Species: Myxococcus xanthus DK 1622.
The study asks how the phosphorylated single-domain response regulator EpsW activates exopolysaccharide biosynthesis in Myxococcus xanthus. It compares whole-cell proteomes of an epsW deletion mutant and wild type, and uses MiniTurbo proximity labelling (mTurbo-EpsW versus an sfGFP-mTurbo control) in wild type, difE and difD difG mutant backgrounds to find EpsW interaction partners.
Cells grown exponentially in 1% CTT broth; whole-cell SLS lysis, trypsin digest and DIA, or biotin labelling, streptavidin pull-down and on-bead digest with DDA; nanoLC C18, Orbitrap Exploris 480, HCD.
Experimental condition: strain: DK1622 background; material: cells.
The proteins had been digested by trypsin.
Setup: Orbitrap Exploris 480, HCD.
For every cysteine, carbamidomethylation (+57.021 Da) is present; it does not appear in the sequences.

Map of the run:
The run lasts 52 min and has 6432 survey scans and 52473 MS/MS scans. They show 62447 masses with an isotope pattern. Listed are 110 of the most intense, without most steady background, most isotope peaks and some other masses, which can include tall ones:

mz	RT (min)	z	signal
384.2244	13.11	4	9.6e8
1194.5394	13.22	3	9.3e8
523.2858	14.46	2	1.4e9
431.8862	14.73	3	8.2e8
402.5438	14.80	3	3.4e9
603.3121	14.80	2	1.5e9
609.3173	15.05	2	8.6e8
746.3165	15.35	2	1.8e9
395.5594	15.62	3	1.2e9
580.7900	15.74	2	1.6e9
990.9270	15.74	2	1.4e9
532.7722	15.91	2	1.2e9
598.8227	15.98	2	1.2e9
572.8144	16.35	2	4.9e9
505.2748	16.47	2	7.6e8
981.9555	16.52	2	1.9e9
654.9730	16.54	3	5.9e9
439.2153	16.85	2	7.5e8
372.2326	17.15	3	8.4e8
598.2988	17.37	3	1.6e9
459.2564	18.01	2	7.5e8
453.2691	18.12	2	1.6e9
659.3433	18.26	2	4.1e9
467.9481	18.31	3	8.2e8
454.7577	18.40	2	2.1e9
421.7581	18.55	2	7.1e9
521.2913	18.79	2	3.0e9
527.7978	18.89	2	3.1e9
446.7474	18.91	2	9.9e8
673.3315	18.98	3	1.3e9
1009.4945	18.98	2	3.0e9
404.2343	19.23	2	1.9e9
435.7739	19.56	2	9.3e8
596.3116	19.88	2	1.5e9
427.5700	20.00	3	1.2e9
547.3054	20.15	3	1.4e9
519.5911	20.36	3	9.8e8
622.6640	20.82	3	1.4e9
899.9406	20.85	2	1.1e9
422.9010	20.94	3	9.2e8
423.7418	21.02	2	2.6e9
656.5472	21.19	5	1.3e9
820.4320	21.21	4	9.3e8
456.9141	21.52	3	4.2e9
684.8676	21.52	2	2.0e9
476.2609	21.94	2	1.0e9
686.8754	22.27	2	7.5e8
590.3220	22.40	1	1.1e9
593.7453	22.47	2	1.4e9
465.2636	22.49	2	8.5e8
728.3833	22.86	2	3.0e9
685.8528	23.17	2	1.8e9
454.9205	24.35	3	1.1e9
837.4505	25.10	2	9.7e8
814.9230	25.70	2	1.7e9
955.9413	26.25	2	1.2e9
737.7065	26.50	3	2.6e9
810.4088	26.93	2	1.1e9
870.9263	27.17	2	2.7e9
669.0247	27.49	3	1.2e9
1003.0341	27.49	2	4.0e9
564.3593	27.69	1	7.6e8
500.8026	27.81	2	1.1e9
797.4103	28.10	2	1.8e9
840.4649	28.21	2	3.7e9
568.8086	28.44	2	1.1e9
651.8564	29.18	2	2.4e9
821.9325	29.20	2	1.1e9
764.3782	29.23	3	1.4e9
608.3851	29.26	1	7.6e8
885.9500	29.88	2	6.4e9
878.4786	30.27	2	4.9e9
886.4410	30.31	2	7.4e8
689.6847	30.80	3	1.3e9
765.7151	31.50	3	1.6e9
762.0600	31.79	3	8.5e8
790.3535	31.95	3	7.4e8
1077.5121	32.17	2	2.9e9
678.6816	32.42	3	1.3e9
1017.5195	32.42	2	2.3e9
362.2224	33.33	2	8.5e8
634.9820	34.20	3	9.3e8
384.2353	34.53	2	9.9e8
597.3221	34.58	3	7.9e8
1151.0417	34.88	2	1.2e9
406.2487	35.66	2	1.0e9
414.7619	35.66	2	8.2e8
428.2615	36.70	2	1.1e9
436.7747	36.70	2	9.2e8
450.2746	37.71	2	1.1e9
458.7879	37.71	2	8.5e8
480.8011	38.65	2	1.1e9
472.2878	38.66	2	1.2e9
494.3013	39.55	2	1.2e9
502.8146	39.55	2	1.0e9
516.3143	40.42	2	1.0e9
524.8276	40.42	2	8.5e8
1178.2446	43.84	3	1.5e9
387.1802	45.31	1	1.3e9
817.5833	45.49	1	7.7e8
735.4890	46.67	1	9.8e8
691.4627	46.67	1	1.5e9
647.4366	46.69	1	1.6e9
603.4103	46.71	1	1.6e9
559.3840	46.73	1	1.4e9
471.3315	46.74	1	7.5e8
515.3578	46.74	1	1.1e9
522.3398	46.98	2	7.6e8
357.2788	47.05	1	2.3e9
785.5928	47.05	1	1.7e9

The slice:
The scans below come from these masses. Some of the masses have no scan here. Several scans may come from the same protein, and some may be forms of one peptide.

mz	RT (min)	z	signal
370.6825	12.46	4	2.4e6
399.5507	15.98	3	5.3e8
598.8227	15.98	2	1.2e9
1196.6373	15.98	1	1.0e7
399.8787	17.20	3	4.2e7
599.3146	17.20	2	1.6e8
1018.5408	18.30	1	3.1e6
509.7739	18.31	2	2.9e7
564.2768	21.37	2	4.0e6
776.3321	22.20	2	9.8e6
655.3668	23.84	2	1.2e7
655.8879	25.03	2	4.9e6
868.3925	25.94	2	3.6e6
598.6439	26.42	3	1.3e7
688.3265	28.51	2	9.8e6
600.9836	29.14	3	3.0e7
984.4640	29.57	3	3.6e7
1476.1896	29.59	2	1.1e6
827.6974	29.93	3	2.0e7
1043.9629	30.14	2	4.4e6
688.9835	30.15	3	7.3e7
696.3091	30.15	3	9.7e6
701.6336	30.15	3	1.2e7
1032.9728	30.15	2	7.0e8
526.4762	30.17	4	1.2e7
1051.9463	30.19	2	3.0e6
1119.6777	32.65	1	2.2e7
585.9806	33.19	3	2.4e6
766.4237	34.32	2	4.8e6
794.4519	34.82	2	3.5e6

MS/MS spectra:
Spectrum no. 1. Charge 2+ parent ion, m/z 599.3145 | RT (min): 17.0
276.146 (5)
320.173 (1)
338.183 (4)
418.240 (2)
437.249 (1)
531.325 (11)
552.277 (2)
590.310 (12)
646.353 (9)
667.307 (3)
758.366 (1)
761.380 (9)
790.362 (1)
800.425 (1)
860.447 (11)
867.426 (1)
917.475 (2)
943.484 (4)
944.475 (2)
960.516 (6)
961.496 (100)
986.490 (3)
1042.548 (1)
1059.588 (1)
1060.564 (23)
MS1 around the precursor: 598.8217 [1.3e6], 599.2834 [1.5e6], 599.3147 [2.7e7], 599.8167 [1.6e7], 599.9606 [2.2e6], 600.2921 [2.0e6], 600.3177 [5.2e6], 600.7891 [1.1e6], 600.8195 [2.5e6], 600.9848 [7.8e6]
Putative peptide: HVTVN(deam)DLSVGR (firm, 99%)
Protein: Alkyl hydroperoxide reductase C (ahpC, Q1DC07)
Fragment assignments: y(9) = 961.496, y(10) = 1060.564, precursor-H2O++ = 590.310, y(5) = 531.325, y(8) = 860.447, y(7) = 761.380, y(6) = 646.353, y(9)-H2O = 943.484, b(3) = 338.183, b(6) = 667.307, b(5) = 552.277, y(4) = 418.240, y(9)-NH3 = 944.475, b(4) = 437.249, b(8) = 867.426, b(3)-H2O = 320.173, y(10)-H2O = 1042.548

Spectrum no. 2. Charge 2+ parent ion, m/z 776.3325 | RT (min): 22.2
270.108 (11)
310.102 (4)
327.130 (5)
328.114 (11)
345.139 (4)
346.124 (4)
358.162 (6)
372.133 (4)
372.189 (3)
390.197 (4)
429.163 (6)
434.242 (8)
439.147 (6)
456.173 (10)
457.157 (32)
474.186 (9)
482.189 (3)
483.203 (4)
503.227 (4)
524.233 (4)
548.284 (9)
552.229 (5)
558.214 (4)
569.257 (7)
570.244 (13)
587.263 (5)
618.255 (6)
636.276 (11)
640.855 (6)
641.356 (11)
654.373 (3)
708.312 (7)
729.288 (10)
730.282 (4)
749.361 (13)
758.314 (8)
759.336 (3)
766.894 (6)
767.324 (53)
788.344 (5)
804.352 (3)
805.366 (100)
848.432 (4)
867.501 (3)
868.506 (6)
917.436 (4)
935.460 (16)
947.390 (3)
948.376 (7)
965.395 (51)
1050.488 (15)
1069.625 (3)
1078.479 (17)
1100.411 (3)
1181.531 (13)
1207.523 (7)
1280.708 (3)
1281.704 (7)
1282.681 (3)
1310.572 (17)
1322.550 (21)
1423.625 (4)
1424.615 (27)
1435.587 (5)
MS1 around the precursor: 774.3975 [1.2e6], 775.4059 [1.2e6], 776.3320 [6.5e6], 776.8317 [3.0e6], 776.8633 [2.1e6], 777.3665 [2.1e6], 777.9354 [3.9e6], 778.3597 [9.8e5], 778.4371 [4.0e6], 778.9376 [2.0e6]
Putative peptide: QTDELCPCNWTK (firm, 99%)
Protein: Alkyl hydroperoxide reductase C (ahpC, Q1DC07)
Fragment assignments: y(6) = 805.366, precursor-H2O++ = 767.324, y(7) = 965.395, b(4)-NH3 = 457.157, y(10) = 1322.550, y(8) = 1078.479, b(5)-NH3 = 570.244, b(3)-NH3 = 328.114, b(4)-H2O = 456.173, b(6)-H2O = 729.288, y(4) = 548.284, b(4) = 474.186, y(3) = 434.242, b(5)-H2O = 569.257, y(7)-NH3 = 948.376, y(5) = 708.312, y(9) = 1207.523, int(DEL) = 358.162, b(3)-H2O = 327.130, b(5) = 587.263, y(6)-NH3 = 788.344, y(7)++ = 483.203, int(TDE) = 346.124, int(PCN) = 372.133, b(3) = 345.139, b(6)-NH3 = 730.282, int(PCNW) = 558.214, b(9)-H2O = 1100.411, y(7)-H2O = 947.390

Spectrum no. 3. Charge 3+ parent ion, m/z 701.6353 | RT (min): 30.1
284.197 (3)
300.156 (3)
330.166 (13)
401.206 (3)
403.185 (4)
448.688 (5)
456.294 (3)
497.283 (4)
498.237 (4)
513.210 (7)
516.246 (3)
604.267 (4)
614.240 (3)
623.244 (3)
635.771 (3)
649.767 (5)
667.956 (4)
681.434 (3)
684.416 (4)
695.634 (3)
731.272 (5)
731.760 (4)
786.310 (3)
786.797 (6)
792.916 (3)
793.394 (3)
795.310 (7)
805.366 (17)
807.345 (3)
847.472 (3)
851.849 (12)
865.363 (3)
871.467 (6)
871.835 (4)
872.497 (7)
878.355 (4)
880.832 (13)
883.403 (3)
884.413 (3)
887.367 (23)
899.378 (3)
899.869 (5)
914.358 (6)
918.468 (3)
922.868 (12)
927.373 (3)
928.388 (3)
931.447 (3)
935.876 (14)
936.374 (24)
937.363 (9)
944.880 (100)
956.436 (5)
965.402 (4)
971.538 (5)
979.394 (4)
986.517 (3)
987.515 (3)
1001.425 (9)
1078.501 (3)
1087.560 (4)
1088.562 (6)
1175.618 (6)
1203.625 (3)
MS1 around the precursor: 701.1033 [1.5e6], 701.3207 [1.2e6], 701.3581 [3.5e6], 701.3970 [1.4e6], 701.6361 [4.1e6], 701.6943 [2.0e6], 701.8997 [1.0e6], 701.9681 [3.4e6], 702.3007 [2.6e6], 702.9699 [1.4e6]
Compared with scan 2, the neutral mass is about 551.23 Da heavier. The peaks in common include that scan's y(6), y(7) and y(8).
Putative peptide: TLDALQTDELCPCNWTK with a potassium ion in place of a proton (+37.956 Da); the site is not settled (good, 90%)
Protein: Alkyl hydroperoxide reductase C (ahpC, Q1DC07)
Fragment assignments: y(15)++ = 944.880, y(15)-NH3++ = 936.374, y(14)++ = 887.367, y(6) = 805.366, y(15)-H2O++ = 935.876, b(3) = 330.166, y(13)++ = 851.849, y(16)++ = 1001.425, y(12)++ = 795.310, y(12)-NH3++ = 786.797, y(11)++ = 731.272, b(8)-H2O = 878.355, y(16)+++ = 667.956, y(6)++ = 403.185, y(9)++ = 604.267, y(7) = 965.402, precursor-H2O+++ = 695.634, y(12)-H2O++ = 786.310, b(4) = 401.206, int(LDA) = 300.156, y(8) = 1078.501

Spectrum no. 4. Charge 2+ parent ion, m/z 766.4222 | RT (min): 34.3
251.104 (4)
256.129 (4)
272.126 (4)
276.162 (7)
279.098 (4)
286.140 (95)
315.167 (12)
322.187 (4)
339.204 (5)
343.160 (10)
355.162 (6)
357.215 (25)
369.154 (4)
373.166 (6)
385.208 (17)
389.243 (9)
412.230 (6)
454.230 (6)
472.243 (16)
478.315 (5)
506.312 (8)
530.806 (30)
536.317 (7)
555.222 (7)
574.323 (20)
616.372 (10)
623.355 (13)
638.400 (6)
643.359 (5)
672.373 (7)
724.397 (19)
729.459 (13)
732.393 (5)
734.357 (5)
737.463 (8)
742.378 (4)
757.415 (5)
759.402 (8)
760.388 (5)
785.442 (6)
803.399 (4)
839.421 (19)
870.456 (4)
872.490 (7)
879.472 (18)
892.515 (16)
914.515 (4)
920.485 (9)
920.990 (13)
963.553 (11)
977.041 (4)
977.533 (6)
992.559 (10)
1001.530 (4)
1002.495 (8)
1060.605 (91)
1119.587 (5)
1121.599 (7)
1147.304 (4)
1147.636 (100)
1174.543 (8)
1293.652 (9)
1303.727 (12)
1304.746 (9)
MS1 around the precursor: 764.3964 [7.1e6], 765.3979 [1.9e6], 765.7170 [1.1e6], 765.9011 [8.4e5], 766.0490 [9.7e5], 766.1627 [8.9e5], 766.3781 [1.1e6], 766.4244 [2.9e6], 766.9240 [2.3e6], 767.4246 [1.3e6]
Putative peptide: DLGVSPAYLNLIEK (firm, 99%)
Protein: DNA-binding protein (MXAN_4958, Q1D2K9)
Fragment assignments: y(10) = 1147.636, b(3) = 286.140, y(9) = 1060.605, y(9)++ = 530.806, a(4) = 357.215, y(10)++ = 574.323, b(4) = 385.208, b(5) = 472.243, y(7) = 892.515, y(6) = 729.459, y(12) = 1303.727, y(8) = 963.553, y(5) = 616.372, y(3) = 389.243, int(PAYLNL) = 672.373, b(5)-H2O = 454.230, precursor-H2O++ = 757.415, y(12)-H2O++ = 643.359, int(SPA) = 256.129, b(8) = 803.399
Another precursor seems to contribute: AILAHPEFIEGDYDTSFLTR/3 at m/z 765.71, with b(5) = 506.312, y(4) = 536.317, y(5) = 623.355, y(6) = 724.397, y(7) = 839.421, b(8) = 879.472, b(9) = 992.559, y(8) = 1002.495, b(10) = 1121.599, y(10) = 1174.543, b(12) = 1293.652

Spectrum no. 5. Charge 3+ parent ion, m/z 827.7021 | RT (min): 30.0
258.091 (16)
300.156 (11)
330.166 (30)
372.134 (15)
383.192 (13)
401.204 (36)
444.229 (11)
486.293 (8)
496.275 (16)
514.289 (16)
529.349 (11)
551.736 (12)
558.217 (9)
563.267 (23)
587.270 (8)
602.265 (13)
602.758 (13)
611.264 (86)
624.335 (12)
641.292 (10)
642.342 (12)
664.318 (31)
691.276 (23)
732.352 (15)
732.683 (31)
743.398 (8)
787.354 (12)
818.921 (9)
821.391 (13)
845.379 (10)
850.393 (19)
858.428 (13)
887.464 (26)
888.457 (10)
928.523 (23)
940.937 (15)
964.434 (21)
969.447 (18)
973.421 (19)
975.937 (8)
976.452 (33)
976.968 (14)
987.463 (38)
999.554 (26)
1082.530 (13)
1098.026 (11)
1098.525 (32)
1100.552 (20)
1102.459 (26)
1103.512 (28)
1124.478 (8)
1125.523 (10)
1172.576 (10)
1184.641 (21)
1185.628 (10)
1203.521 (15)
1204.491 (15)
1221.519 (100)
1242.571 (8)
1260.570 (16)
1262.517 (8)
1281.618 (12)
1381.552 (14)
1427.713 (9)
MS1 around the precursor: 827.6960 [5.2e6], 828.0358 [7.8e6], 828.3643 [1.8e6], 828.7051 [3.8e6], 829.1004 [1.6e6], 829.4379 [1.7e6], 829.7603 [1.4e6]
Putative peptide: TLDALQTDELCPCNWTKGEET (firm, 99%)
Protein: Alkyl hydroperoxide reductase C (ahpC, Q1DC07)
Fragment assignments: y(10) = 1221.519, y(10)++ = 611.264, b(9) = 987.463, b(4) = 401.204, y(6) = 664.318, b(3) = 330.166, y(11)++ = 691.276, y(5) = 563.267, y(8) = 964.434, b(10) = 1100.552, y(7) = 850.393, b(9)-H2O = 969.447, b(5) = 514.289, b(5)-H2O = 496.275, int(CP) = 258.091, b(11) = 1260.570, y(10)-NH3 = 1204.491, y(10)-H2O = 1203.521, int(PCN) = 372.134, y(11) = 1381.552, y(10)-NH3++ = 602.758, b(4)-H2O = 383.192, y(10)-H2O++ = 602.265, b(10)-H2O = 1082.530, b(8) = 858.428, b(6)-H2O = 624.335, b(6) = 642.342, int(PCNWTK) = 787.354, int(LDA) = 300.156, y(9) = 1124.478, a(5) = 486.293, b(11)-H2O = 1242.571, b(7) = 743.398

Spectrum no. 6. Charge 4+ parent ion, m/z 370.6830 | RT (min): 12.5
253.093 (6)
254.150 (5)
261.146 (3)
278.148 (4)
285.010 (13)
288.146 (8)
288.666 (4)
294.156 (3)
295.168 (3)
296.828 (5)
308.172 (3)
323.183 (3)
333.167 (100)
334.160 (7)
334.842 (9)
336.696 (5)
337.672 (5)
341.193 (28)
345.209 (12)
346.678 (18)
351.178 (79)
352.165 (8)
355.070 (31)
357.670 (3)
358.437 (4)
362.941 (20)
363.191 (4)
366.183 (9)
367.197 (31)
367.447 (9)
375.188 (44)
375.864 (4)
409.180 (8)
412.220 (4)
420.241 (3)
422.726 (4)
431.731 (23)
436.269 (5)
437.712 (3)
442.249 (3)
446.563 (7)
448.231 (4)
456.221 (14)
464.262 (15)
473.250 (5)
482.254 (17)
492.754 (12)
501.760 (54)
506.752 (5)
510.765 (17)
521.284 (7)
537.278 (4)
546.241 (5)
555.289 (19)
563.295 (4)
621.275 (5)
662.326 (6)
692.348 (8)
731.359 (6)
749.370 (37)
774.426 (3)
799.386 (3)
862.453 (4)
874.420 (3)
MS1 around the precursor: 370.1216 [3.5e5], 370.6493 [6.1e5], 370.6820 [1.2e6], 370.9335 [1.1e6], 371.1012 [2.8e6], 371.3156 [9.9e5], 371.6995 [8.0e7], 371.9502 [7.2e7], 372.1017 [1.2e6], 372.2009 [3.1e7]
Putative peptide: unassigned

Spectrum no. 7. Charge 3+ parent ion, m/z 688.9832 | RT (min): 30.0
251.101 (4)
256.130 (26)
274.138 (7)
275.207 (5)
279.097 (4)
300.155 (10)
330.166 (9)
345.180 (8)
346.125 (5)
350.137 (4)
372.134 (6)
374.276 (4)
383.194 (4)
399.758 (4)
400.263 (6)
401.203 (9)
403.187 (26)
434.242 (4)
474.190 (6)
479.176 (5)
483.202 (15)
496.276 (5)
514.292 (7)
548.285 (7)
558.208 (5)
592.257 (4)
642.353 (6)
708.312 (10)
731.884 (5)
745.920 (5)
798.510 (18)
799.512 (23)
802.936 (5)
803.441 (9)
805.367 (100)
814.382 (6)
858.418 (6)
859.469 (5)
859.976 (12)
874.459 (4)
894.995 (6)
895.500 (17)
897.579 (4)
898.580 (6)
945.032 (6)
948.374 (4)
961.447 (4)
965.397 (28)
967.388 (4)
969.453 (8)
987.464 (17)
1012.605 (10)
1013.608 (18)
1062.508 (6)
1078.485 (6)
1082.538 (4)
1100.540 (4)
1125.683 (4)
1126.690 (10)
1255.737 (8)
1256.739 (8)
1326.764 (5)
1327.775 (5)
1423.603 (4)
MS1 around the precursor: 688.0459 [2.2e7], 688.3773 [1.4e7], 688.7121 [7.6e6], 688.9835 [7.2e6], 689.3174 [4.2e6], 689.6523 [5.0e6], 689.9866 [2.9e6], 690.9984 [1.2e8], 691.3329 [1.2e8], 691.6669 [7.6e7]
Compared with scan 3, the neutral mass is about 37.96 Da lighter. The peaks in common include scan 3's b(3), b(4), y(6), y(6)++, y(7) and y(8).
Putative peptide: TLDALQTDELCPCNWTK (firm, 99%)
Protein: Alkyl hydroperoxide reductase C (ahpC, Q1DC07)
Fragment assignments: y(6) = 805.367, y(7) = 965.397, y(6)++ = 403.187, b(9) = 987.464, y(7)++ = 483.202, int(LDA) = 300.155, y(5) = 708.312, b(4) = 401.203, b(3) = 330.166, b(9)-H2O = 969.453, b(5) = 514.292, y(4) = 548.285, y(8) = 1078.485, b(8) = 858.418, int(PCN) = 372.134, y(7)-H2O++ = 474.190, b(6) = 642.353, b(5)-H2O = 496.276, int(TDE) = 346.125, b(10)-H2O = 1082.538, b(4)-H2O = 383.194, y(11) = 1423.603, y(3) = 434.242, y(7)-NH3 = 948.374, b(10) = 1100.540
Another precursor seems to contribute: SSVALDYAEIDVPEVVVKK/3 at m/z 687.71, with b(3) = 274.138, y(2) = 275.207, b(4) = 345.180, y(3) = 374.276, y(7) = 798.510, y(8) = 897.579, y(9) = 1012.605, y(10) = 1125.683

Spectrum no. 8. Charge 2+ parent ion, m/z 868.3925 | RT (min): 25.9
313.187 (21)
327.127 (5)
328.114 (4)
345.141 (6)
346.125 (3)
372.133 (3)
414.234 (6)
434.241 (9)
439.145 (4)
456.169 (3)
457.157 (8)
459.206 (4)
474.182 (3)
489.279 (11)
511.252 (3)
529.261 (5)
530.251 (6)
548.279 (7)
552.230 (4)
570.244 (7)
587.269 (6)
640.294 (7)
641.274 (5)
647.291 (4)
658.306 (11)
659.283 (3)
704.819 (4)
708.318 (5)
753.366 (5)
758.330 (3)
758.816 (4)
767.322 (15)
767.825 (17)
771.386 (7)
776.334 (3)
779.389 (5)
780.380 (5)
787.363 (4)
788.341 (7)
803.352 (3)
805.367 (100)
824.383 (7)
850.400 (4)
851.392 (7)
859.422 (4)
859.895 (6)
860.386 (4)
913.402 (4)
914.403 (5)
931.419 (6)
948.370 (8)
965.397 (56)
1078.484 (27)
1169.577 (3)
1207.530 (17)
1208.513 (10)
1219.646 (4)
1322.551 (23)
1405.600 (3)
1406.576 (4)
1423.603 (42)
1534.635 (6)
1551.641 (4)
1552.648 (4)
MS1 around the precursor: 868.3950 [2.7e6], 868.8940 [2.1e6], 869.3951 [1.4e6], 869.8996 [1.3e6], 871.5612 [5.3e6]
Compared with scan 2, the neutral mass is about 184.12 Da heavier. Shared peaks include scan 2's y(3), y(4), y(5), y(6), y(7), y(8), y(9) and y(10). Moved by the same mass: scan 2's b(3) to 529.261 (b(5) here), b(4) to 658.306 (b(6) here), b(5) to 771.386 (b(7) here).
Putative peptide: ALQTDELCPCNWTK (firm, 99%)
Protein: Alkyl hydroperoxide reductase C (ahpC, Q1DC07)
Fragment assignments: y(6) = 805.367, y(7) = 965.397, y(11) = 1423.603, y(8) = 1078.484, y(10) = 1322.551, b(3) = 313.187, y(9) = 1207.530, y(12)-NH3++ = 767.825, y(12)-H2O++ = 767.322, b(6) = 658.306, y(3) = 434.241, y(7)-NH3 = 948.370, y(6)-NH3 = 788.341, b(7) = 771.386, b(6)-H2O = 640.294, y(4) = 548.279, y(12)-NH3 = 1534.635, int(QTD) = 345.141, b(4) = 414.234, b(8) = 931.419, b(7)-H2O = 753.366, y(5) = 708.318, b(8)-NH3 = 914.403, b(5) = 529.261, int(QTD-H2O) = 327.127, b(6)-NH3 = 641.274, int(TDEL) = 459.206, y(12) iso1 = 1552.648, y(12) = 1551.641, y(11)-NH3 = 1406.576, int(TDE-H2O) = 328.114, y(6)-H2O = 787.363, b(8)-H2O = 913.402, int(QTDE) = 474.182, b(5)-H2O = 511.252, int(TDE) = 346.125, y(12)++ = 776.334, int(PCN) = 372.133, y(11)-H2O = 1405.600

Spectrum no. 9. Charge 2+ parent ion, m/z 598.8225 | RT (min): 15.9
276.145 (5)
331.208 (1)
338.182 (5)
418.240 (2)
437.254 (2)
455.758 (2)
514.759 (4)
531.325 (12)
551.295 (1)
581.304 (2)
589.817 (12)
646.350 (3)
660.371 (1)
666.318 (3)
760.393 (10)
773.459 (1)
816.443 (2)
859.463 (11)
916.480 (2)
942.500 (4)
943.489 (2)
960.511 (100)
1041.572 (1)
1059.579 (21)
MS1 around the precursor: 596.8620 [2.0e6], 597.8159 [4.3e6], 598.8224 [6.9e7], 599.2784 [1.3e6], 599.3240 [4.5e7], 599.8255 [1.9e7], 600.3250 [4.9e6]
Compared with scan 1, this peptide measures about 0.98 Da lighter. Recurring here: scan 1's b(3), b(4), y(4), y(5) and y(6). Shifted by that mass: that scan's b(5) to 551.295, b(6) to 666.318, y(7) to 760.393, y(8) to 859.463, y(9) to 960.511.
Putative peptide: HVTVNDLSVGR (firm, 99%)
Protein: Alkyl hydroperoxide reductase C (ahpC, Q1DC07)
Fragment assignments: y(9) = 960.511, y(10) = 1059.579, precursor-H2O++ = 589.817, y(5) = 531.325, y(8) = 859.463, y(7) = 760.393, b(3) = 338.182, y(9)-H2O = 942.500, b(6) = 666.318, y(6) = 646.350, y(9)-NH3 = 943.489, y(4) = 418.240, b(4) = 437.254, b(5) = 551.295, y(3) = 331.208, y(10)-H2O = 1041.572

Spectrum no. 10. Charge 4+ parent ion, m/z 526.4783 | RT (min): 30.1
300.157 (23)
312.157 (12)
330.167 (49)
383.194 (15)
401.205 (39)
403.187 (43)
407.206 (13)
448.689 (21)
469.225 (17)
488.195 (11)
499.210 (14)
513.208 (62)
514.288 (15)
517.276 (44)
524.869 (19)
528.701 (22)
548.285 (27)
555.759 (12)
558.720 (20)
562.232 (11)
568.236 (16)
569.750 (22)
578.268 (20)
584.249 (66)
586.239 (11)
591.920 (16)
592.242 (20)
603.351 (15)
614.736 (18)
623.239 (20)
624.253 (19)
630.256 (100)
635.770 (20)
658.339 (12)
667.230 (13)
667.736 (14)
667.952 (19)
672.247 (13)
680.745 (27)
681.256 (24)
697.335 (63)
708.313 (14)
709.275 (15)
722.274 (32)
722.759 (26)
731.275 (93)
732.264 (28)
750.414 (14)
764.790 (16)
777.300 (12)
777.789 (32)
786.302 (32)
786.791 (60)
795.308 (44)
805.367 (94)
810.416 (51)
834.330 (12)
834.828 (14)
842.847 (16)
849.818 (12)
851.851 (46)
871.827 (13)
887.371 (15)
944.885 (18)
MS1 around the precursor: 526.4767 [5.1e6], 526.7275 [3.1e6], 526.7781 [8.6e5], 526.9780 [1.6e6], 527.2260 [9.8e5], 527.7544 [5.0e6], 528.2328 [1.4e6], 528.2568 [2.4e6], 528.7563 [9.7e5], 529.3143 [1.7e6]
The same neutral mass as scan 3, at another charge and at about the same time. A modification may sit on another residue here, which would move the fragments between the two sites. The peaks in common include that scan's b(4), y(6), y(6)++, y(11)++, y(12)++, y(13)++, y(14)++ and y(15)++.
Putative peptide: TLDALQTDELCPCNWTK, carrying a potassium ion in place of a proton (+37.956 Da) at an undetermined site (good, 90%)
Protein: Alkyl hydroperoxide reductase C (ahpC, Q1DC07)
Fragment assignments: y(6) = 805.367, y(11)++ = 731.275, y(12)-NH3++ = 786.791, b(3) = 330.167, y(13)++ = 851.851, y(12)++ = 795.308, y(6)++ = 403.187, b(4) = 401.205, y(11)-H2O++ = 722.274, y(12)-H2O++ = 786.302, y(4) = 548.285, y(11)-NH3++ = 722.759, int(LDA) = 300.157, y(9)++ = 623.239, y(15)++ = 944.885, y(9)-NH3++ = 614.736, y(13)-H2O++ = 842.847, b(4)-H2O = 383.194, b(5) = 514.288, y(14)++ = 887.371, y(5) = 708.313, y(10)-NH3++ = 672.247, b(3)-H2O = 312.157

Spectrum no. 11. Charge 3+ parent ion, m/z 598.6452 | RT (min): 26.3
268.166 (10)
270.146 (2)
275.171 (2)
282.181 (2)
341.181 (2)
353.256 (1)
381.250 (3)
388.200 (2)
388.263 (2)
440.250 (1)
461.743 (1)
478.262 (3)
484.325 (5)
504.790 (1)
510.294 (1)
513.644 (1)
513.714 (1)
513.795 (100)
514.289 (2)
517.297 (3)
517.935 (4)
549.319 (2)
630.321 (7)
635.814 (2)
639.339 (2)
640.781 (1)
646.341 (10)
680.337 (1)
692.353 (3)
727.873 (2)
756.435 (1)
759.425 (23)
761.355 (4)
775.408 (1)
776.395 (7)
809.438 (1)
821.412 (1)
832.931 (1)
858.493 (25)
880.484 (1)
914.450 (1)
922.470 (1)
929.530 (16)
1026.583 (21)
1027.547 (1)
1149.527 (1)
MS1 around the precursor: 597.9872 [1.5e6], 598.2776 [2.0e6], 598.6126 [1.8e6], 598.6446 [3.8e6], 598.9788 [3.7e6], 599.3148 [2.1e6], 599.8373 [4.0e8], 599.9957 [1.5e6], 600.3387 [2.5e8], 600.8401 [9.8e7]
Putative peptide: ELPALVEQHFPATDAR (good, 90%)
Protein: S-formylglutathione hydrolase (fghA, Q1CWL7)
Fragment assignments: y(6) = 630.321, y(14)++ = 776.395, y(14)+++ = 517.935, y(12)++ = 692.353, y(13)++ = 727.873, y(11)++ = 635.814, y(8) = 914.450, b(8) = 880.484

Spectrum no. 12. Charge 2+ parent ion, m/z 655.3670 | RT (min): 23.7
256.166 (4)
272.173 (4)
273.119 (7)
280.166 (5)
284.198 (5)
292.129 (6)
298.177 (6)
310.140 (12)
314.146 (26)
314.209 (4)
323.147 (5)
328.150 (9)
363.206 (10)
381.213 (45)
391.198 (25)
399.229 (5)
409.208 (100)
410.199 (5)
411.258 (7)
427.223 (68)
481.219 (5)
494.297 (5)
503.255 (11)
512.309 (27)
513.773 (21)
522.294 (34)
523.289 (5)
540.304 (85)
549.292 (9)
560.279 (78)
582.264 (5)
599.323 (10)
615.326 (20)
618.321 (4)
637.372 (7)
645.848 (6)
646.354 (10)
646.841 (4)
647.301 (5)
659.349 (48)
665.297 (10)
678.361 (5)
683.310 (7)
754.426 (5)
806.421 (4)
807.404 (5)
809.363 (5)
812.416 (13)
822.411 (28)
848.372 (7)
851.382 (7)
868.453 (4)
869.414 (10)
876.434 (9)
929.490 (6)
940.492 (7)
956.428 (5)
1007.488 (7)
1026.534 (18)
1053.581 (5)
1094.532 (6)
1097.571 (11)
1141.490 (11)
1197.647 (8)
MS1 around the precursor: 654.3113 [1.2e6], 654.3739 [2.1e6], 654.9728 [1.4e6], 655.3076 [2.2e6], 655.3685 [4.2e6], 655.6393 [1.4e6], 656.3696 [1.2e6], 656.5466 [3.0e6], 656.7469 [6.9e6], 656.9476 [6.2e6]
Putative peptide: IVAPSQVPWGQK (fair, 65%)
Protein: S-formylglutathione hydrolase (fghA, Q1CWL7), if the peptide is right
Fragment assignments: y(9)++ = 513.773, y(5) = 615.326, y(9) = 1026.534, y(10) = 1097.571, y(10)++ = 549.292, y(8) = 929.490, b(3) = 284.198

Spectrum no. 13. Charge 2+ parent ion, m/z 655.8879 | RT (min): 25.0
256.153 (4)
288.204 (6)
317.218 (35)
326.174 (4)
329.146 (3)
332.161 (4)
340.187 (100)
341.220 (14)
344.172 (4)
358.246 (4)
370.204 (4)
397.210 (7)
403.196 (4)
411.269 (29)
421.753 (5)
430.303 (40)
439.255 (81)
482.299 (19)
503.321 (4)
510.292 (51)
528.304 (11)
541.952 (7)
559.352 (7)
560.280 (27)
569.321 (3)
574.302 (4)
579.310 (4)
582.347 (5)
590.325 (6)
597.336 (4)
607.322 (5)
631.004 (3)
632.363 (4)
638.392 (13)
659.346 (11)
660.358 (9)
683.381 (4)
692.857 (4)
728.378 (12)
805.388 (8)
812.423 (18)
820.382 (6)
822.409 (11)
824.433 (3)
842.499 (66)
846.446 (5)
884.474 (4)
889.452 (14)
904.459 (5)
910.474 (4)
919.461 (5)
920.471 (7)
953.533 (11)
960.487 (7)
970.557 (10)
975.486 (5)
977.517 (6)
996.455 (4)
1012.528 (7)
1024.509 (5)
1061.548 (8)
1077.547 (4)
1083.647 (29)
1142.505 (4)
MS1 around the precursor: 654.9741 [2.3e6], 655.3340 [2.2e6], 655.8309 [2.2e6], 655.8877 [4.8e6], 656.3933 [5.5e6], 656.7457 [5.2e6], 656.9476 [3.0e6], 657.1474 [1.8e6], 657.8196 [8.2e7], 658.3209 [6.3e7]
Putative peptide: VQLQPIEGSIVK (good, 90%)
Protein: DNA-binding protein (MXAN_4958, Q1D2K9)
Fragment assignments: y(8) = 842.499, y(10) = 1083.647, b(3) = 341.220, y(9)-NH3 = 953.533, y(9) = 970.557, y(8)++ = 421.753, y(6) = 632.363, y(5) = 503.321

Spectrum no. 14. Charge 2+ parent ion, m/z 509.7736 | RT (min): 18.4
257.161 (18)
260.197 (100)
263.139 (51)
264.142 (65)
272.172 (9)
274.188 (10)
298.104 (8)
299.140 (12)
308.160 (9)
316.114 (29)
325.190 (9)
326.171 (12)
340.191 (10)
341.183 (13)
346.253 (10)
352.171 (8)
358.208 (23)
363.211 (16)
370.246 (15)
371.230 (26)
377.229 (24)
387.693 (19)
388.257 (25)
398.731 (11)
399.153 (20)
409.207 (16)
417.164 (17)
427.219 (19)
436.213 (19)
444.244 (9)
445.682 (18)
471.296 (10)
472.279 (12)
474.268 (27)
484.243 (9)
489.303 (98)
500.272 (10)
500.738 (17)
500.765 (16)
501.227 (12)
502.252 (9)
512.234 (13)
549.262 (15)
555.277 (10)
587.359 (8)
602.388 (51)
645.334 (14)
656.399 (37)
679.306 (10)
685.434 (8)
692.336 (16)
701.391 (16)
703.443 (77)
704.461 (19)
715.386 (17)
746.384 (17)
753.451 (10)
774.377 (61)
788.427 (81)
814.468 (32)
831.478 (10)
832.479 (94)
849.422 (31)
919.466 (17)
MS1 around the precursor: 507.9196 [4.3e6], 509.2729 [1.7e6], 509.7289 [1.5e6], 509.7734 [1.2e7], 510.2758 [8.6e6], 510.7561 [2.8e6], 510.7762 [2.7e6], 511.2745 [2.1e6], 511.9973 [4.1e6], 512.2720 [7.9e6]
Putative peptide: GEETLTQKL (firm, 99%)
Protein: Alkyl hydroperoxide reductase C (ahpC, Q1DC07)
Fragment assignments: y(2) = 260.197, y(4) = 489.303, y(7) = 832.479, y(5) = 602.388, y(7)-H2O = 814.468, b(3) = 316.114, y(3)-NH3 = 371.230, y(3) = 388.257, int(TQK) = 358.208, b(4)-H2O = 399.153, int(QK) = 257.161, b(4) = 417.164, precursor-H2O++ = 500.765, y(3)-H2O = 370.246, b(5)-H2O = 512.234, y(4)-NH3 = 472.279, y(4)-H2O = 471.296, int(TLTQ) = 444.244, b(3)-H2O = 298.104

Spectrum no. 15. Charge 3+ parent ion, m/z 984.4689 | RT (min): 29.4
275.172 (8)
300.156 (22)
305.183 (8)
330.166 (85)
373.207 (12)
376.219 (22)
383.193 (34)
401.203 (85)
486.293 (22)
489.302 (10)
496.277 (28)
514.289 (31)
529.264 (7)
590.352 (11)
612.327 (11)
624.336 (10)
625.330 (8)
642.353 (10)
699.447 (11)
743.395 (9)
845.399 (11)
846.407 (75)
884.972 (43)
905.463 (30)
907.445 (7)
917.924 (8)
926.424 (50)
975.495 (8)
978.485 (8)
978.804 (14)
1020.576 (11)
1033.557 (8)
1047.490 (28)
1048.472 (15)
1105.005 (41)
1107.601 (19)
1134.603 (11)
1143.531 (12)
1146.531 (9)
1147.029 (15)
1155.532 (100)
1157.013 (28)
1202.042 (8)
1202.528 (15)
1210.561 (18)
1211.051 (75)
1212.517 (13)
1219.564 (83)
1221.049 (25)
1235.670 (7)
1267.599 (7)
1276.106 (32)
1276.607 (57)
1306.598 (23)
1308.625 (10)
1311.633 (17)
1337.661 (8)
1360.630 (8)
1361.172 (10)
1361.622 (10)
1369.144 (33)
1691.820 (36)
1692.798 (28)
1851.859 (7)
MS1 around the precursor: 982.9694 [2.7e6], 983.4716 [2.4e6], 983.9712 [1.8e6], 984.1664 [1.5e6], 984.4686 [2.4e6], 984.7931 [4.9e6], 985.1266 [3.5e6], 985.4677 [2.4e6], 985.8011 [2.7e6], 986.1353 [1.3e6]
Relative to scan 5, the neutral mass is about 470.30 Da heavier. Recurring here: that scan's b(3), b(4), b(5), b(6) and b(7). Moved by the same mass, divided by the ion's charge: scan 5's y(5) to 1033.557 (y(9) here), y(6) to 1134.603 (y(10) here), y(10) to 1691.820 (y(14) here), y(10)++ to 846.407 (y(14)++ here), y(11) to 1851.859 (y(15) here).
Putative peptide: TLDALQTDELCPCNWTKGEETLTQK (good, 90%)
Protein: Alkyl hydroperoxide reductase C (ahpC, Q1DC07)
Fragment assignments: y(19)++ = 1155.532, b(4) = 401.203, b(3) = 330.166, y(20)++ = 1219.564, y(14)++ = 846.407, y(20)-NH3++ = 1211.051, y(21)++ iso1 = 1276.607, y(15)++ = 926.424, y(18)++ = 1105.005, y(14) = 1691.820, b(4)-H2O = 383.193, y(23)++ = 1369.144, y(21)++ = 1276.106, b(5) = 514.289, y(8) = 905.463, b(5)-H2O = 496.277, y(17)++ = 1047.490, y(3) = 376.219, a(5) = 486.293, int(LDA) = 300.156, y(20)-H2O++ = 1210.561, y(22)++ = 1311.633, y(19)-NH3++ = 1147.029, precursor-NH3+++ = 978.804, a(4) = 373.207, y(5) = 590.352, y(10) = 1134.603, b(6)-H2O = 624.336, b(6) = 642.353, y(4) = 489.302, y(19)-H2O++ = 1146.531, b(7) = 743.395, y(23)-NH3++ = 1360.630, y(9) = 1033.557, y(2) = 275.172, y(15)-NH3++ = 917.924, b(6)-NH3 = 625.330, y(21)-NH3++ = 1267.599, y(15) = 1851.859

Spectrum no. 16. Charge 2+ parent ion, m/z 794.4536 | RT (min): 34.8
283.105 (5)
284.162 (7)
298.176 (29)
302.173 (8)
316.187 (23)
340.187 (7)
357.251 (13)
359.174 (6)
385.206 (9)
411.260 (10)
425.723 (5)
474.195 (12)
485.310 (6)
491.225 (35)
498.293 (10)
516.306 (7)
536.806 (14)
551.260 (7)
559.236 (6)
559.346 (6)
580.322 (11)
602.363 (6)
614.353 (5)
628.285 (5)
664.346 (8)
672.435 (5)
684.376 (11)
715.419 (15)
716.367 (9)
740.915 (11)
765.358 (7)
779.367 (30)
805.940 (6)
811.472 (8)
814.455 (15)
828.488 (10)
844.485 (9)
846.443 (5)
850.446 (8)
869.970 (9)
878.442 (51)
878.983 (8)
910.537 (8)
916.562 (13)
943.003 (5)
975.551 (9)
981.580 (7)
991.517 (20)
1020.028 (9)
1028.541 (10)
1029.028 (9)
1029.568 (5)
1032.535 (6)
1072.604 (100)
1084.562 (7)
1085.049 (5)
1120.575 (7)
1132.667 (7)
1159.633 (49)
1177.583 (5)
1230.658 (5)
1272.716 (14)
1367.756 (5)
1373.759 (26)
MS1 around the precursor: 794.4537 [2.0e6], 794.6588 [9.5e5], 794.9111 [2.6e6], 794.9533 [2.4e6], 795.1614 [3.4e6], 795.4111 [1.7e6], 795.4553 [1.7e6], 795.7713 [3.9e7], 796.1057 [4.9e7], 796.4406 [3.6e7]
Putative peptide: TLTLSPFLTEQPLK (firm, 99%)
Protein: DNA-binding protein (MXAN_4958, Q1D2K9)
Fragment assignments: y(9) = 1072.604, y(10) = 1159.633, b(3)-H2O = 298.176, y(12) = 1373.759, b(3) = 316.187, y(11) = 1272.716, y(9)++ = 536.806, y(3) = 357.251, y(10)++ = 580.322, b(5)-H2O = 498.293, b(4)-H2O = 411.260, y(7) = 828.488, int(PFLTEQ) = 716.367, y(8) = 975.551, int(TLS) = 302.173, y(7)-NH3 = 811.472, int(TLS-H2O) = 284.162, b(5) = 516.306, y(4) = 485.310, y(5) = 614.353

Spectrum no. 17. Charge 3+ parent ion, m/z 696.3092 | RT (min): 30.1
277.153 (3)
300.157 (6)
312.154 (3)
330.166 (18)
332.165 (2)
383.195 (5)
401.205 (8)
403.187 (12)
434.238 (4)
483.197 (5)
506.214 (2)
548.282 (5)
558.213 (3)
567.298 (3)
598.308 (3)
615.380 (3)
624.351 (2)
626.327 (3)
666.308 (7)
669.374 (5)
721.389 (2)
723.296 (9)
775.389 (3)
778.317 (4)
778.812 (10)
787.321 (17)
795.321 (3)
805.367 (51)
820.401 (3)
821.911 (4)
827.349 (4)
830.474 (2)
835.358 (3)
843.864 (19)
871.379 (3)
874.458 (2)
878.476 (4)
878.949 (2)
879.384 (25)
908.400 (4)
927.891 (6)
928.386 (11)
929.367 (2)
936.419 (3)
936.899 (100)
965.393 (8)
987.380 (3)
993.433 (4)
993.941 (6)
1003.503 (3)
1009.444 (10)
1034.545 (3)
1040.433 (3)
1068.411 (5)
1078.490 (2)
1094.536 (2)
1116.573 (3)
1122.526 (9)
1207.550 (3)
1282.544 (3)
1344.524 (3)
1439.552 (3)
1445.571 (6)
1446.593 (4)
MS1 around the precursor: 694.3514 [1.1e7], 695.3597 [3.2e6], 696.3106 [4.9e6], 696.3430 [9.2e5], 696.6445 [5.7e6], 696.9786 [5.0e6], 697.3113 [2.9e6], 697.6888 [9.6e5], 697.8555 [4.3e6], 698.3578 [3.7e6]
Relative to scan 7, this peptide measures about 21.98 Da heavier. Recurring here: scan 7's b(4), y(3), y(4), y(6), y(6)++, y(7), y(7)++ and y(8). Shifted by that mass: scan 7's b(9) to 1009.444, b(10) to 1122.526, y(11) to 1445.571.
Putative peptide: TLDALQTDELCPCNWTK plus a sodium ion in place of a proton (+21.982 Da), site not determined (good, 90%)
Protein: Alkyl hydroperoxide reductase C (ahpC, Q1DC07)
Fragment assignments: y(15)++ = 936.899, y(6) = 805.367, y(14)++ = 879.384, y(13)++ = 843.864, b(3) = 330.166, y(12)++ = 787.321, y(6)++ = 403.187, y(15)-NH3++ = 928.386, y(12)-NH3++ = 778.812, b(9) = 1009.444, y(11)++ = 723.296, b(10) = 1122.526, b(4) = 401.205, y(7) = 965.393, y(16)++ iso1 = 993.941, y(11) = 1445.571, int(LDA) = 300.157, y(15)-H2O++ = 927.891, y(7)++ = 483.197, y(4) = 548.282, b(4)-H2O = 383.195, y(12)-H2O++ = 778.317, y(16)++ = 993.433, y(3) = 434.238, int(PCNW) = 558.213, y(10) = 1344.524, b(11) = 1282.544, b(3)-H2O = 312.154, y(13)-NH3++ = 835.358, y(8) = 1078.490, a(10) = 1094.536

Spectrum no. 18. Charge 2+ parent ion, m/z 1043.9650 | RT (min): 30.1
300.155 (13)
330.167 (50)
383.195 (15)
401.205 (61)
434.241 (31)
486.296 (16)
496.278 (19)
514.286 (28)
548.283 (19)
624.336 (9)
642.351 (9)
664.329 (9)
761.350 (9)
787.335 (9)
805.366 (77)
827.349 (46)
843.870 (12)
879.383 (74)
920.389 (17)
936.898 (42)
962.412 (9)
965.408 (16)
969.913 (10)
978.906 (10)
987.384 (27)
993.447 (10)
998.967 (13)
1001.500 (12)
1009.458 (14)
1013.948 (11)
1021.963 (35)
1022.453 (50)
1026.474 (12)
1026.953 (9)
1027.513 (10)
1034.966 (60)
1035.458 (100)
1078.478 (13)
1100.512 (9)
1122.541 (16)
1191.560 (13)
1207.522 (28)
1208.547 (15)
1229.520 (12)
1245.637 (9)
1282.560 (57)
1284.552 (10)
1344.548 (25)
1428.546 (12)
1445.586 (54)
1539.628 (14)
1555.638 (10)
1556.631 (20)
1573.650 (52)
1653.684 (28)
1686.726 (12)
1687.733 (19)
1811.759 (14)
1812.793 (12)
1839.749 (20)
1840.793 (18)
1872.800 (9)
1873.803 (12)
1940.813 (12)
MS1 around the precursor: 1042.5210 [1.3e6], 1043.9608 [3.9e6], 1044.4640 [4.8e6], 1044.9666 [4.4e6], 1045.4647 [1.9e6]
The same neutral mass as scan 17, at another charge and at about the same time. A modification may sit on another residue here, which would move the fragments between the two sites. Shared peaks include scan 17's y(8), y(10), y(11), y(12)++, y(13)++, y(14)++, y(15)++ and y(16)++.
Putative peptide: TLDALQTDELCPCNWTK and a sodium ion in place of a proton (+21.982 Da), position not fixed by the fragments (good, 90%)
Protein: Alkyl hydroperoxide reductase C (ahpC, Q1DC07)
Fragment assignments: precursor-NH3++ = 1035.458, y(6) = 805.366, y(14)++ = 879.383, b(4) = 401.205, precursor-H2O++ = 1034.966, b(11) = 1282.560, y(11) = 1445.586, y(12) = 1573.650, b(3) = 330.167, y(15)++ = 936.898, y(3) = 434.241, b(14) = 1653.684, b(5) = 514.286, y(9) = 1207.522, y(10) = 1344.548, b(15) = 1839.749, y(12)-NH3 = 1556.631, b(5)-H2O = 496.278, y(4) = 548.283, y(13) iso1 = 1687.733, a(5) = 486.296, y(7) = 965.408, b(10) = 1122.541, b(4)-H2O = 383.195, b(9) = 1009.458, b(13) = 1539.628, y(8) = 1078.478, int(LDA) = 300.155, y(13) = 1686.726, b(16) = 1940.813, y(11)-NH3 = 1428.546, y(13)++ = 843.870, y(15) iso1 = 1873.803, y(16)++ = 993.447, y(12)-H2O = 1555.638, y(15) = 1872.800, y(12)++ = 787.335, b(6)-H2O = 624.336, b(6) = 642.351

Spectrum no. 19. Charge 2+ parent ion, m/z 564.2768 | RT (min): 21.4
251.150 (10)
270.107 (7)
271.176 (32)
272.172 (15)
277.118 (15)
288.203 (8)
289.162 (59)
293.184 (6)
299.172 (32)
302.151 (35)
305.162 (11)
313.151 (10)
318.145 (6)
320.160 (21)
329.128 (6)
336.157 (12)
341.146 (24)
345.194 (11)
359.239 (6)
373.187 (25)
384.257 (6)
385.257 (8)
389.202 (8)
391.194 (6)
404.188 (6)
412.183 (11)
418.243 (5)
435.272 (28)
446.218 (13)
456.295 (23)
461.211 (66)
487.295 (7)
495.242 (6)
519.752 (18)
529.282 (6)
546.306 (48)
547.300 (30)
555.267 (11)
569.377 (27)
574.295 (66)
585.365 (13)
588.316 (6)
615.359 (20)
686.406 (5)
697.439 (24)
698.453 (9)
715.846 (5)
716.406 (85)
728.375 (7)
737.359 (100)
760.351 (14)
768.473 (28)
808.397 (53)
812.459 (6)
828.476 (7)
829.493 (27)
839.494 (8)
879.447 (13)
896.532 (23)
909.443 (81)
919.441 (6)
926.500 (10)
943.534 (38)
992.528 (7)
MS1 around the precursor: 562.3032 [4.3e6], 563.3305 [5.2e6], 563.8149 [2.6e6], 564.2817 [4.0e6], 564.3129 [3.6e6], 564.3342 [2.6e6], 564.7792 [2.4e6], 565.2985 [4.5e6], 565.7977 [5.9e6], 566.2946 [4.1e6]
Putative peptide: AFTAYLGDNR (firm, 99%)
Protein: S-formylglutathione hydrolase (fghA, Q1CWL7)
Fragment assignments: y(6) = 737.359, y(8) = 909.443, y(4) = 461.211, y(5) = 574.295, y(2) = 289.162, y(7) = 808.397, b(3)-H2O = 302.151, b(4)-H2O = 373.187, b(3) = 320.160, y(9)-H2O++ = 519.752, y(8)-H2O++ = 446.218, int(TAY) = 336.157, precursor-H2O++ = 555.267, int(TAY-H2O) = 318.145, b(4) = 391.194, y(3) = 404.188
Another precursor seems to contribute: ALNITQQIAR/2 at m/z 564.33, with b(3) = 299.172, y(3) = 359.239, y(5) = 615.359, y(6) = 716.406, y(7) = 829.493, y(8) = 943.534

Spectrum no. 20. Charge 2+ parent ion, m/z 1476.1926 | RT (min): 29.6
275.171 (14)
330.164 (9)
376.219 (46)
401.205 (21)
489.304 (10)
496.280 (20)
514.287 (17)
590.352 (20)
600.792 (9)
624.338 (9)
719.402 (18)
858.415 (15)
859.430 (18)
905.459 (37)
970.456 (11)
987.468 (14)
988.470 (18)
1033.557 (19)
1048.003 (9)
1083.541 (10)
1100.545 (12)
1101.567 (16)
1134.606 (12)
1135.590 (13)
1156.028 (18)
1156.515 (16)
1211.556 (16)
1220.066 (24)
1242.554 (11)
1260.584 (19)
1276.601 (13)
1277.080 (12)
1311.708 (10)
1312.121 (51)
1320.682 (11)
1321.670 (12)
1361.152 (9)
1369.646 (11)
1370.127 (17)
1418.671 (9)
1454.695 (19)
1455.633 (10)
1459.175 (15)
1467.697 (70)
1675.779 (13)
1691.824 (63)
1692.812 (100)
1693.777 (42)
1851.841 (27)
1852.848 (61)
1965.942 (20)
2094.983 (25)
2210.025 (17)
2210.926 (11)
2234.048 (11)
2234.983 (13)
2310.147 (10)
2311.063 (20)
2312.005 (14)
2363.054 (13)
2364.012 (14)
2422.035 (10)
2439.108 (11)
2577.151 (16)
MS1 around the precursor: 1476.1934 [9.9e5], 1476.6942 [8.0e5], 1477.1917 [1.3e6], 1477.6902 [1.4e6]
Same neutral mass as scan 15, in a different charge state and at about the same time. Recurring here: that scan's y(3), y(4), y(5), y(8), y(9), y(10), y(14) and y(15).
Putative peptide: TLDALQTDELCPCNWTKGEETLTQK (firm, 99%)
Protein: Alkyl hydroperoxide reductase C (ahpC, Q1DC07)
Fragment assignments: precursor-NH3++ = 1467.697, y(14) = 1691.824, y(3) = 376.219, y(8) = 905.459, y(15) = 1851.841, b(4) = 401.205, b(5)-H2O = 496.280, y(5) = 590.352, b(11) = 1260.584, y(9) = 1033.557, y(6) = 719.402, b(5) = 514.287, b(8) = 858.415, y(2) = 275.171, b(9) = 987.468, y(10) = 1134.606, b(10) = 1100.545, y(11) = 1320.682, b(11)-H2O = 1242.554, y(4) = 489.304, b(10)-NH3 = 1083.541, b(3) = 330.164, b(6)-H2O = 624.338

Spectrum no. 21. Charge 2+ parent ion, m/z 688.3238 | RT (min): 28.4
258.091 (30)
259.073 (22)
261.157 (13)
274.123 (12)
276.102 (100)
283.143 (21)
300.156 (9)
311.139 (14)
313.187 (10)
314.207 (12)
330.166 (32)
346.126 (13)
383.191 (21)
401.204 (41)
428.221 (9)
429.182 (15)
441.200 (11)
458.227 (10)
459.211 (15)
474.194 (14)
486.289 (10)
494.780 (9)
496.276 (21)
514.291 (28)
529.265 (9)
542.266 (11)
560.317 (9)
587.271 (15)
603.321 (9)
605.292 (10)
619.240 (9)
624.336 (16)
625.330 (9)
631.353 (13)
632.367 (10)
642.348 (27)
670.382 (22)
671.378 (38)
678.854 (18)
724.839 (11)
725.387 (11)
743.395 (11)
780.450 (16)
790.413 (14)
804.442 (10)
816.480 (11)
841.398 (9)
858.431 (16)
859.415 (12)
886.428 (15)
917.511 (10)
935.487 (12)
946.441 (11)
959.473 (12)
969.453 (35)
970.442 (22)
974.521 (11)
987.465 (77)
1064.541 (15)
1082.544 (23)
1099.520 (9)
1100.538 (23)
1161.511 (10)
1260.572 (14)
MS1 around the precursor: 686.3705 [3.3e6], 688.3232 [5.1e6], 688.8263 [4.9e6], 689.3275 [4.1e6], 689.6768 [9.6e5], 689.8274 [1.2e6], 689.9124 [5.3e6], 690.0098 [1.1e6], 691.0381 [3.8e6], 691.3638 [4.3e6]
Relative to scan 7, this peptide measures about 689.29 Da lighter. The peaks in common include scan 7's b(3), b(4), b(5), b(6), b(8), b(9) and b(10). Moved by the same mass: scan 7's y(7) to 276.102 (y(2) here).
Putative peptide: TLDALQTDELCP (firm, 99%)
Protein: Alkyl hydroperoxide reductase C (ahpC, Q1DC07)
Fragment assignments: y(2) = 276.102, b(9) = 987.465, b(4) = 401.204, b(9)-H2O = 969.453, b(3) = 330.166, y(2)-H2O = 258.091, b(5) = 514.291, b(6) = 642.348, b(10)-H2O = 1082.544, b(10) = 1100.538, b(9)-NH3 = 970.442, b(5)-H2O = 496.276, b(4)-H2O = 383.191, b(8) = 858.431, b(6)-H2O = 624.336, int(TDEL) = 459.211, b(11) = 1260.572, int(TDE) = 346.126, int(LC) = 274.123, a(9) = 959.473, b(7)-H2O = 725.387, b(7) = 743.395, int(ALQ) = 313.187, int(LQTD) = 458.227, y(10) = 1161.511, b(8)-NH3 = 841.398, int(LDA) = 300.156

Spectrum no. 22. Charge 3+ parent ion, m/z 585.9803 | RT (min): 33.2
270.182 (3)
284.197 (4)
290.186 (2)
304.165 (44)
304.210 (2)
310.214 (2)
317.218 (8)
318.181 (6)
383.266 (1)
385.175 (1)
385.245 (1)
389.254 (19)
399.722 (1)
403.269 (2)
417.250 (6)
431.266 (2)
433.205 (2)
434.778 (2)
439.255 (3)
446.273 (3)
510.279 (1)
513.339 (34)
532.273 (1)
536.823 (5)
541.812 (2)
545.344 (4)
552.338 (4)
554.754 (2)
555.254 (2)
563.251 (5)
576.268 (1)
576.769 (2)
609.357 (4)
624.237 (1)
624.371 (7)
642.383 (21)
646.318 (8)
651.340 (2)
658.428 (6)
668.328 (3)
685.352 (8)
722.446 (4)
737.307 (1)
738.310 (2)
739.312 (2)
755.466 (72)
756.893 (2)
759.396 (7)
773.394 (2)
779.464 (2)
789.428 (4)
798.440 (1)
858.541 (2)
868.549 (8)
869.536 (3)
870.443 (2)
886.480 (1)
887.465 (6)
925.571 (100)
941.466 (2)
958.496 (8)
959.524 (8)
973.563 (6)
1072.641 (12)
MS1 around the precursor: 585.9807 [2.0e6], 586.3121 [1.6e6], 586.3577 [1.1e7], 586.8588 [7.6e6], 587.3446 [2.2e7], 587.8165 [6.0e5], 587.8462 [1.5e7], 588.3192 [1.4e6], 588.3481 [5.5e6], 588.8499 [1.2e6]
Putative peptide: TQLENVLAQLNVEER (firm, 99%)
Protein: DNA-binding protein (MXAN_4958, Q1D2K9)
Fragment assignments: y(2) = 304.165, y(5) = 646.318, b(6) = 685.352, y(8) = 958.496, y(6) = 759.396, y(7) = 887.465, b(6)-NH3 = 668.328, y(3) = 433.205, y(8)-NH3 = 941.466, y(7)-NH3 = 870.443, b(7) = 798.440, y(4) = 532.273
Another precursor seems to contribute: VFGIIEPVLGK/2 at m/z 586.36, with y(3) = 317.218, b(4) = 417.250, y(5) = 513.339, y(6) = 642.383, y(7) = 755.466, y(8) = 868.549, y(9) = 925.571, y(10) = 1072.641

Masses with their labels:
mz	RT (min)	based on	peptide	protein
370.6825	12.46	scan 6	no label	-
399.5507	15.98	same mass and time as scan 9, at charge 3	HVTVNDLSVGR	ahpC
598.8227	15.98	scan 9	HVTVNDLSVGR	ahpC
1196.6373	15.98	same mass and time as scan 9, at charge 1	HVTVNDLSVGR	ahpC
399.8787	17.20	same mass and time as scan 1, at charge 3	HVTVN(deam)DLSVGR	ahpC
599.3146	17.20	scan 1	HVTVN(deam)DLSVGR	ahpC
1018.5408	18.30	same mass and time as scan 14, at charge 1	GEETLTQKL	ahpC
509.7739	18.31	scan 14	GEETLTQKL	ahpC
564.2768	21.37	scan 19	AFTAYLGDNR	fghA
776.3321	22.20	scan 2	QTDELCPCNWTK	ahpC
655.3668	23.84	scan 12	IVAPSQVPWGQK (uncertain)	fghA, if the peptide is right
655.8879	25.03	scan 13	VQLQPIEGSIVK	DNA-binding protein (Q1D2K9)
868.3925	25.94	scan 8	ALQTDELCPCNWTK	ahpC
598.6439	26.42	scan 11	ELPALVEQHFPATDAR	fghA
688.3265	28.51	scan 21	TLDALQTDELCP	ahpC
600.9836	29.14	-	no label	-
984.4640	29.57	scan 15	TLDALQTDELCPCNWTKGEETLTQK	ahpC
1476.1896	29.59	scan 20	TLDALQTDELCPCNWTKGEETLTQK	ahpC
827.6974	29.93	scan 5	TLDALQTDELCPCNWTKGEET	ahpC
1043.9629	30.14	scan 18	TLDALQTDELCPCNWTK and a sodium ion in place of a proton (+21.982 Da), position not fixed by the fragments	ahpC
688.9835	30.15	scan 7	TLDALQTDELCPCNWTK	ahpC
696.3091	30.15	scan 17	TLDALQTDELCPCNWTK, carrying a sodium ion in place of a proton (+21.982 Da) at an undetermined site	ahpC
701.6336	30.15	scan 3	TLDALQTDELCPCNWTK with a potassium ion in place of a proton (+37.956 Da); the site is not settled	ahpC
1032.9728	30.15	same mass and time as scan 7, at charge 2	TLDALQTDELCPCNWTK	ahpC
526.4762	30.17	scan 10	TLDALQTDELCPCNWTK, carrying a potassium ion in place of a proton (+37.956 Da) at an undetermined site	ahpC
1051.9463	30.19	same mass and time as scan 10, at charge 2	TLDALQTDELCPCNWTK plus a potassium ion in place of a proton (+37.956 Da), site not determined	ahpC
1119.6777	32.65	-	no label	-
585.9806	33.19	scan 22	TQLENVLAQLNVEER	DNA-binding protein (Q1D2K9)
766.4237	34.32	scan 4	DLGVSPAYLNLIEK	DNA-binding protein (Q1D2K9)
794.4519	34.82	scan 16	TLTLSPFLTEQPLK	DNA-binding protein (Q1D2K9)

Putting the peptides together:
- Scans 1, 2, 3, 5, 7, 8, 9, 10, 14, 15, 17, 18, 20 and 21: 8 peptides of Alkyl hydroperoxide reductase C (ahpC, Q1DC07). These scans cover residues 137-147 and 155-180 of its 184 residues.
- Scans 4, 13, 16 and 22: 4 peptides of DNA-binding protein (MXAN_4958, Q1D2K9). These scans cover residues 31-44, 125-139, 234-247 and 407-418 of its 539 residues.
- Scans 11 and 19: 2 peptides of S-formylglutathione hydrolase (fghA, Q1CWL7). These scans cover residues 125-140 and 184-193 of its 283 residues. Scan 12 may belong here too.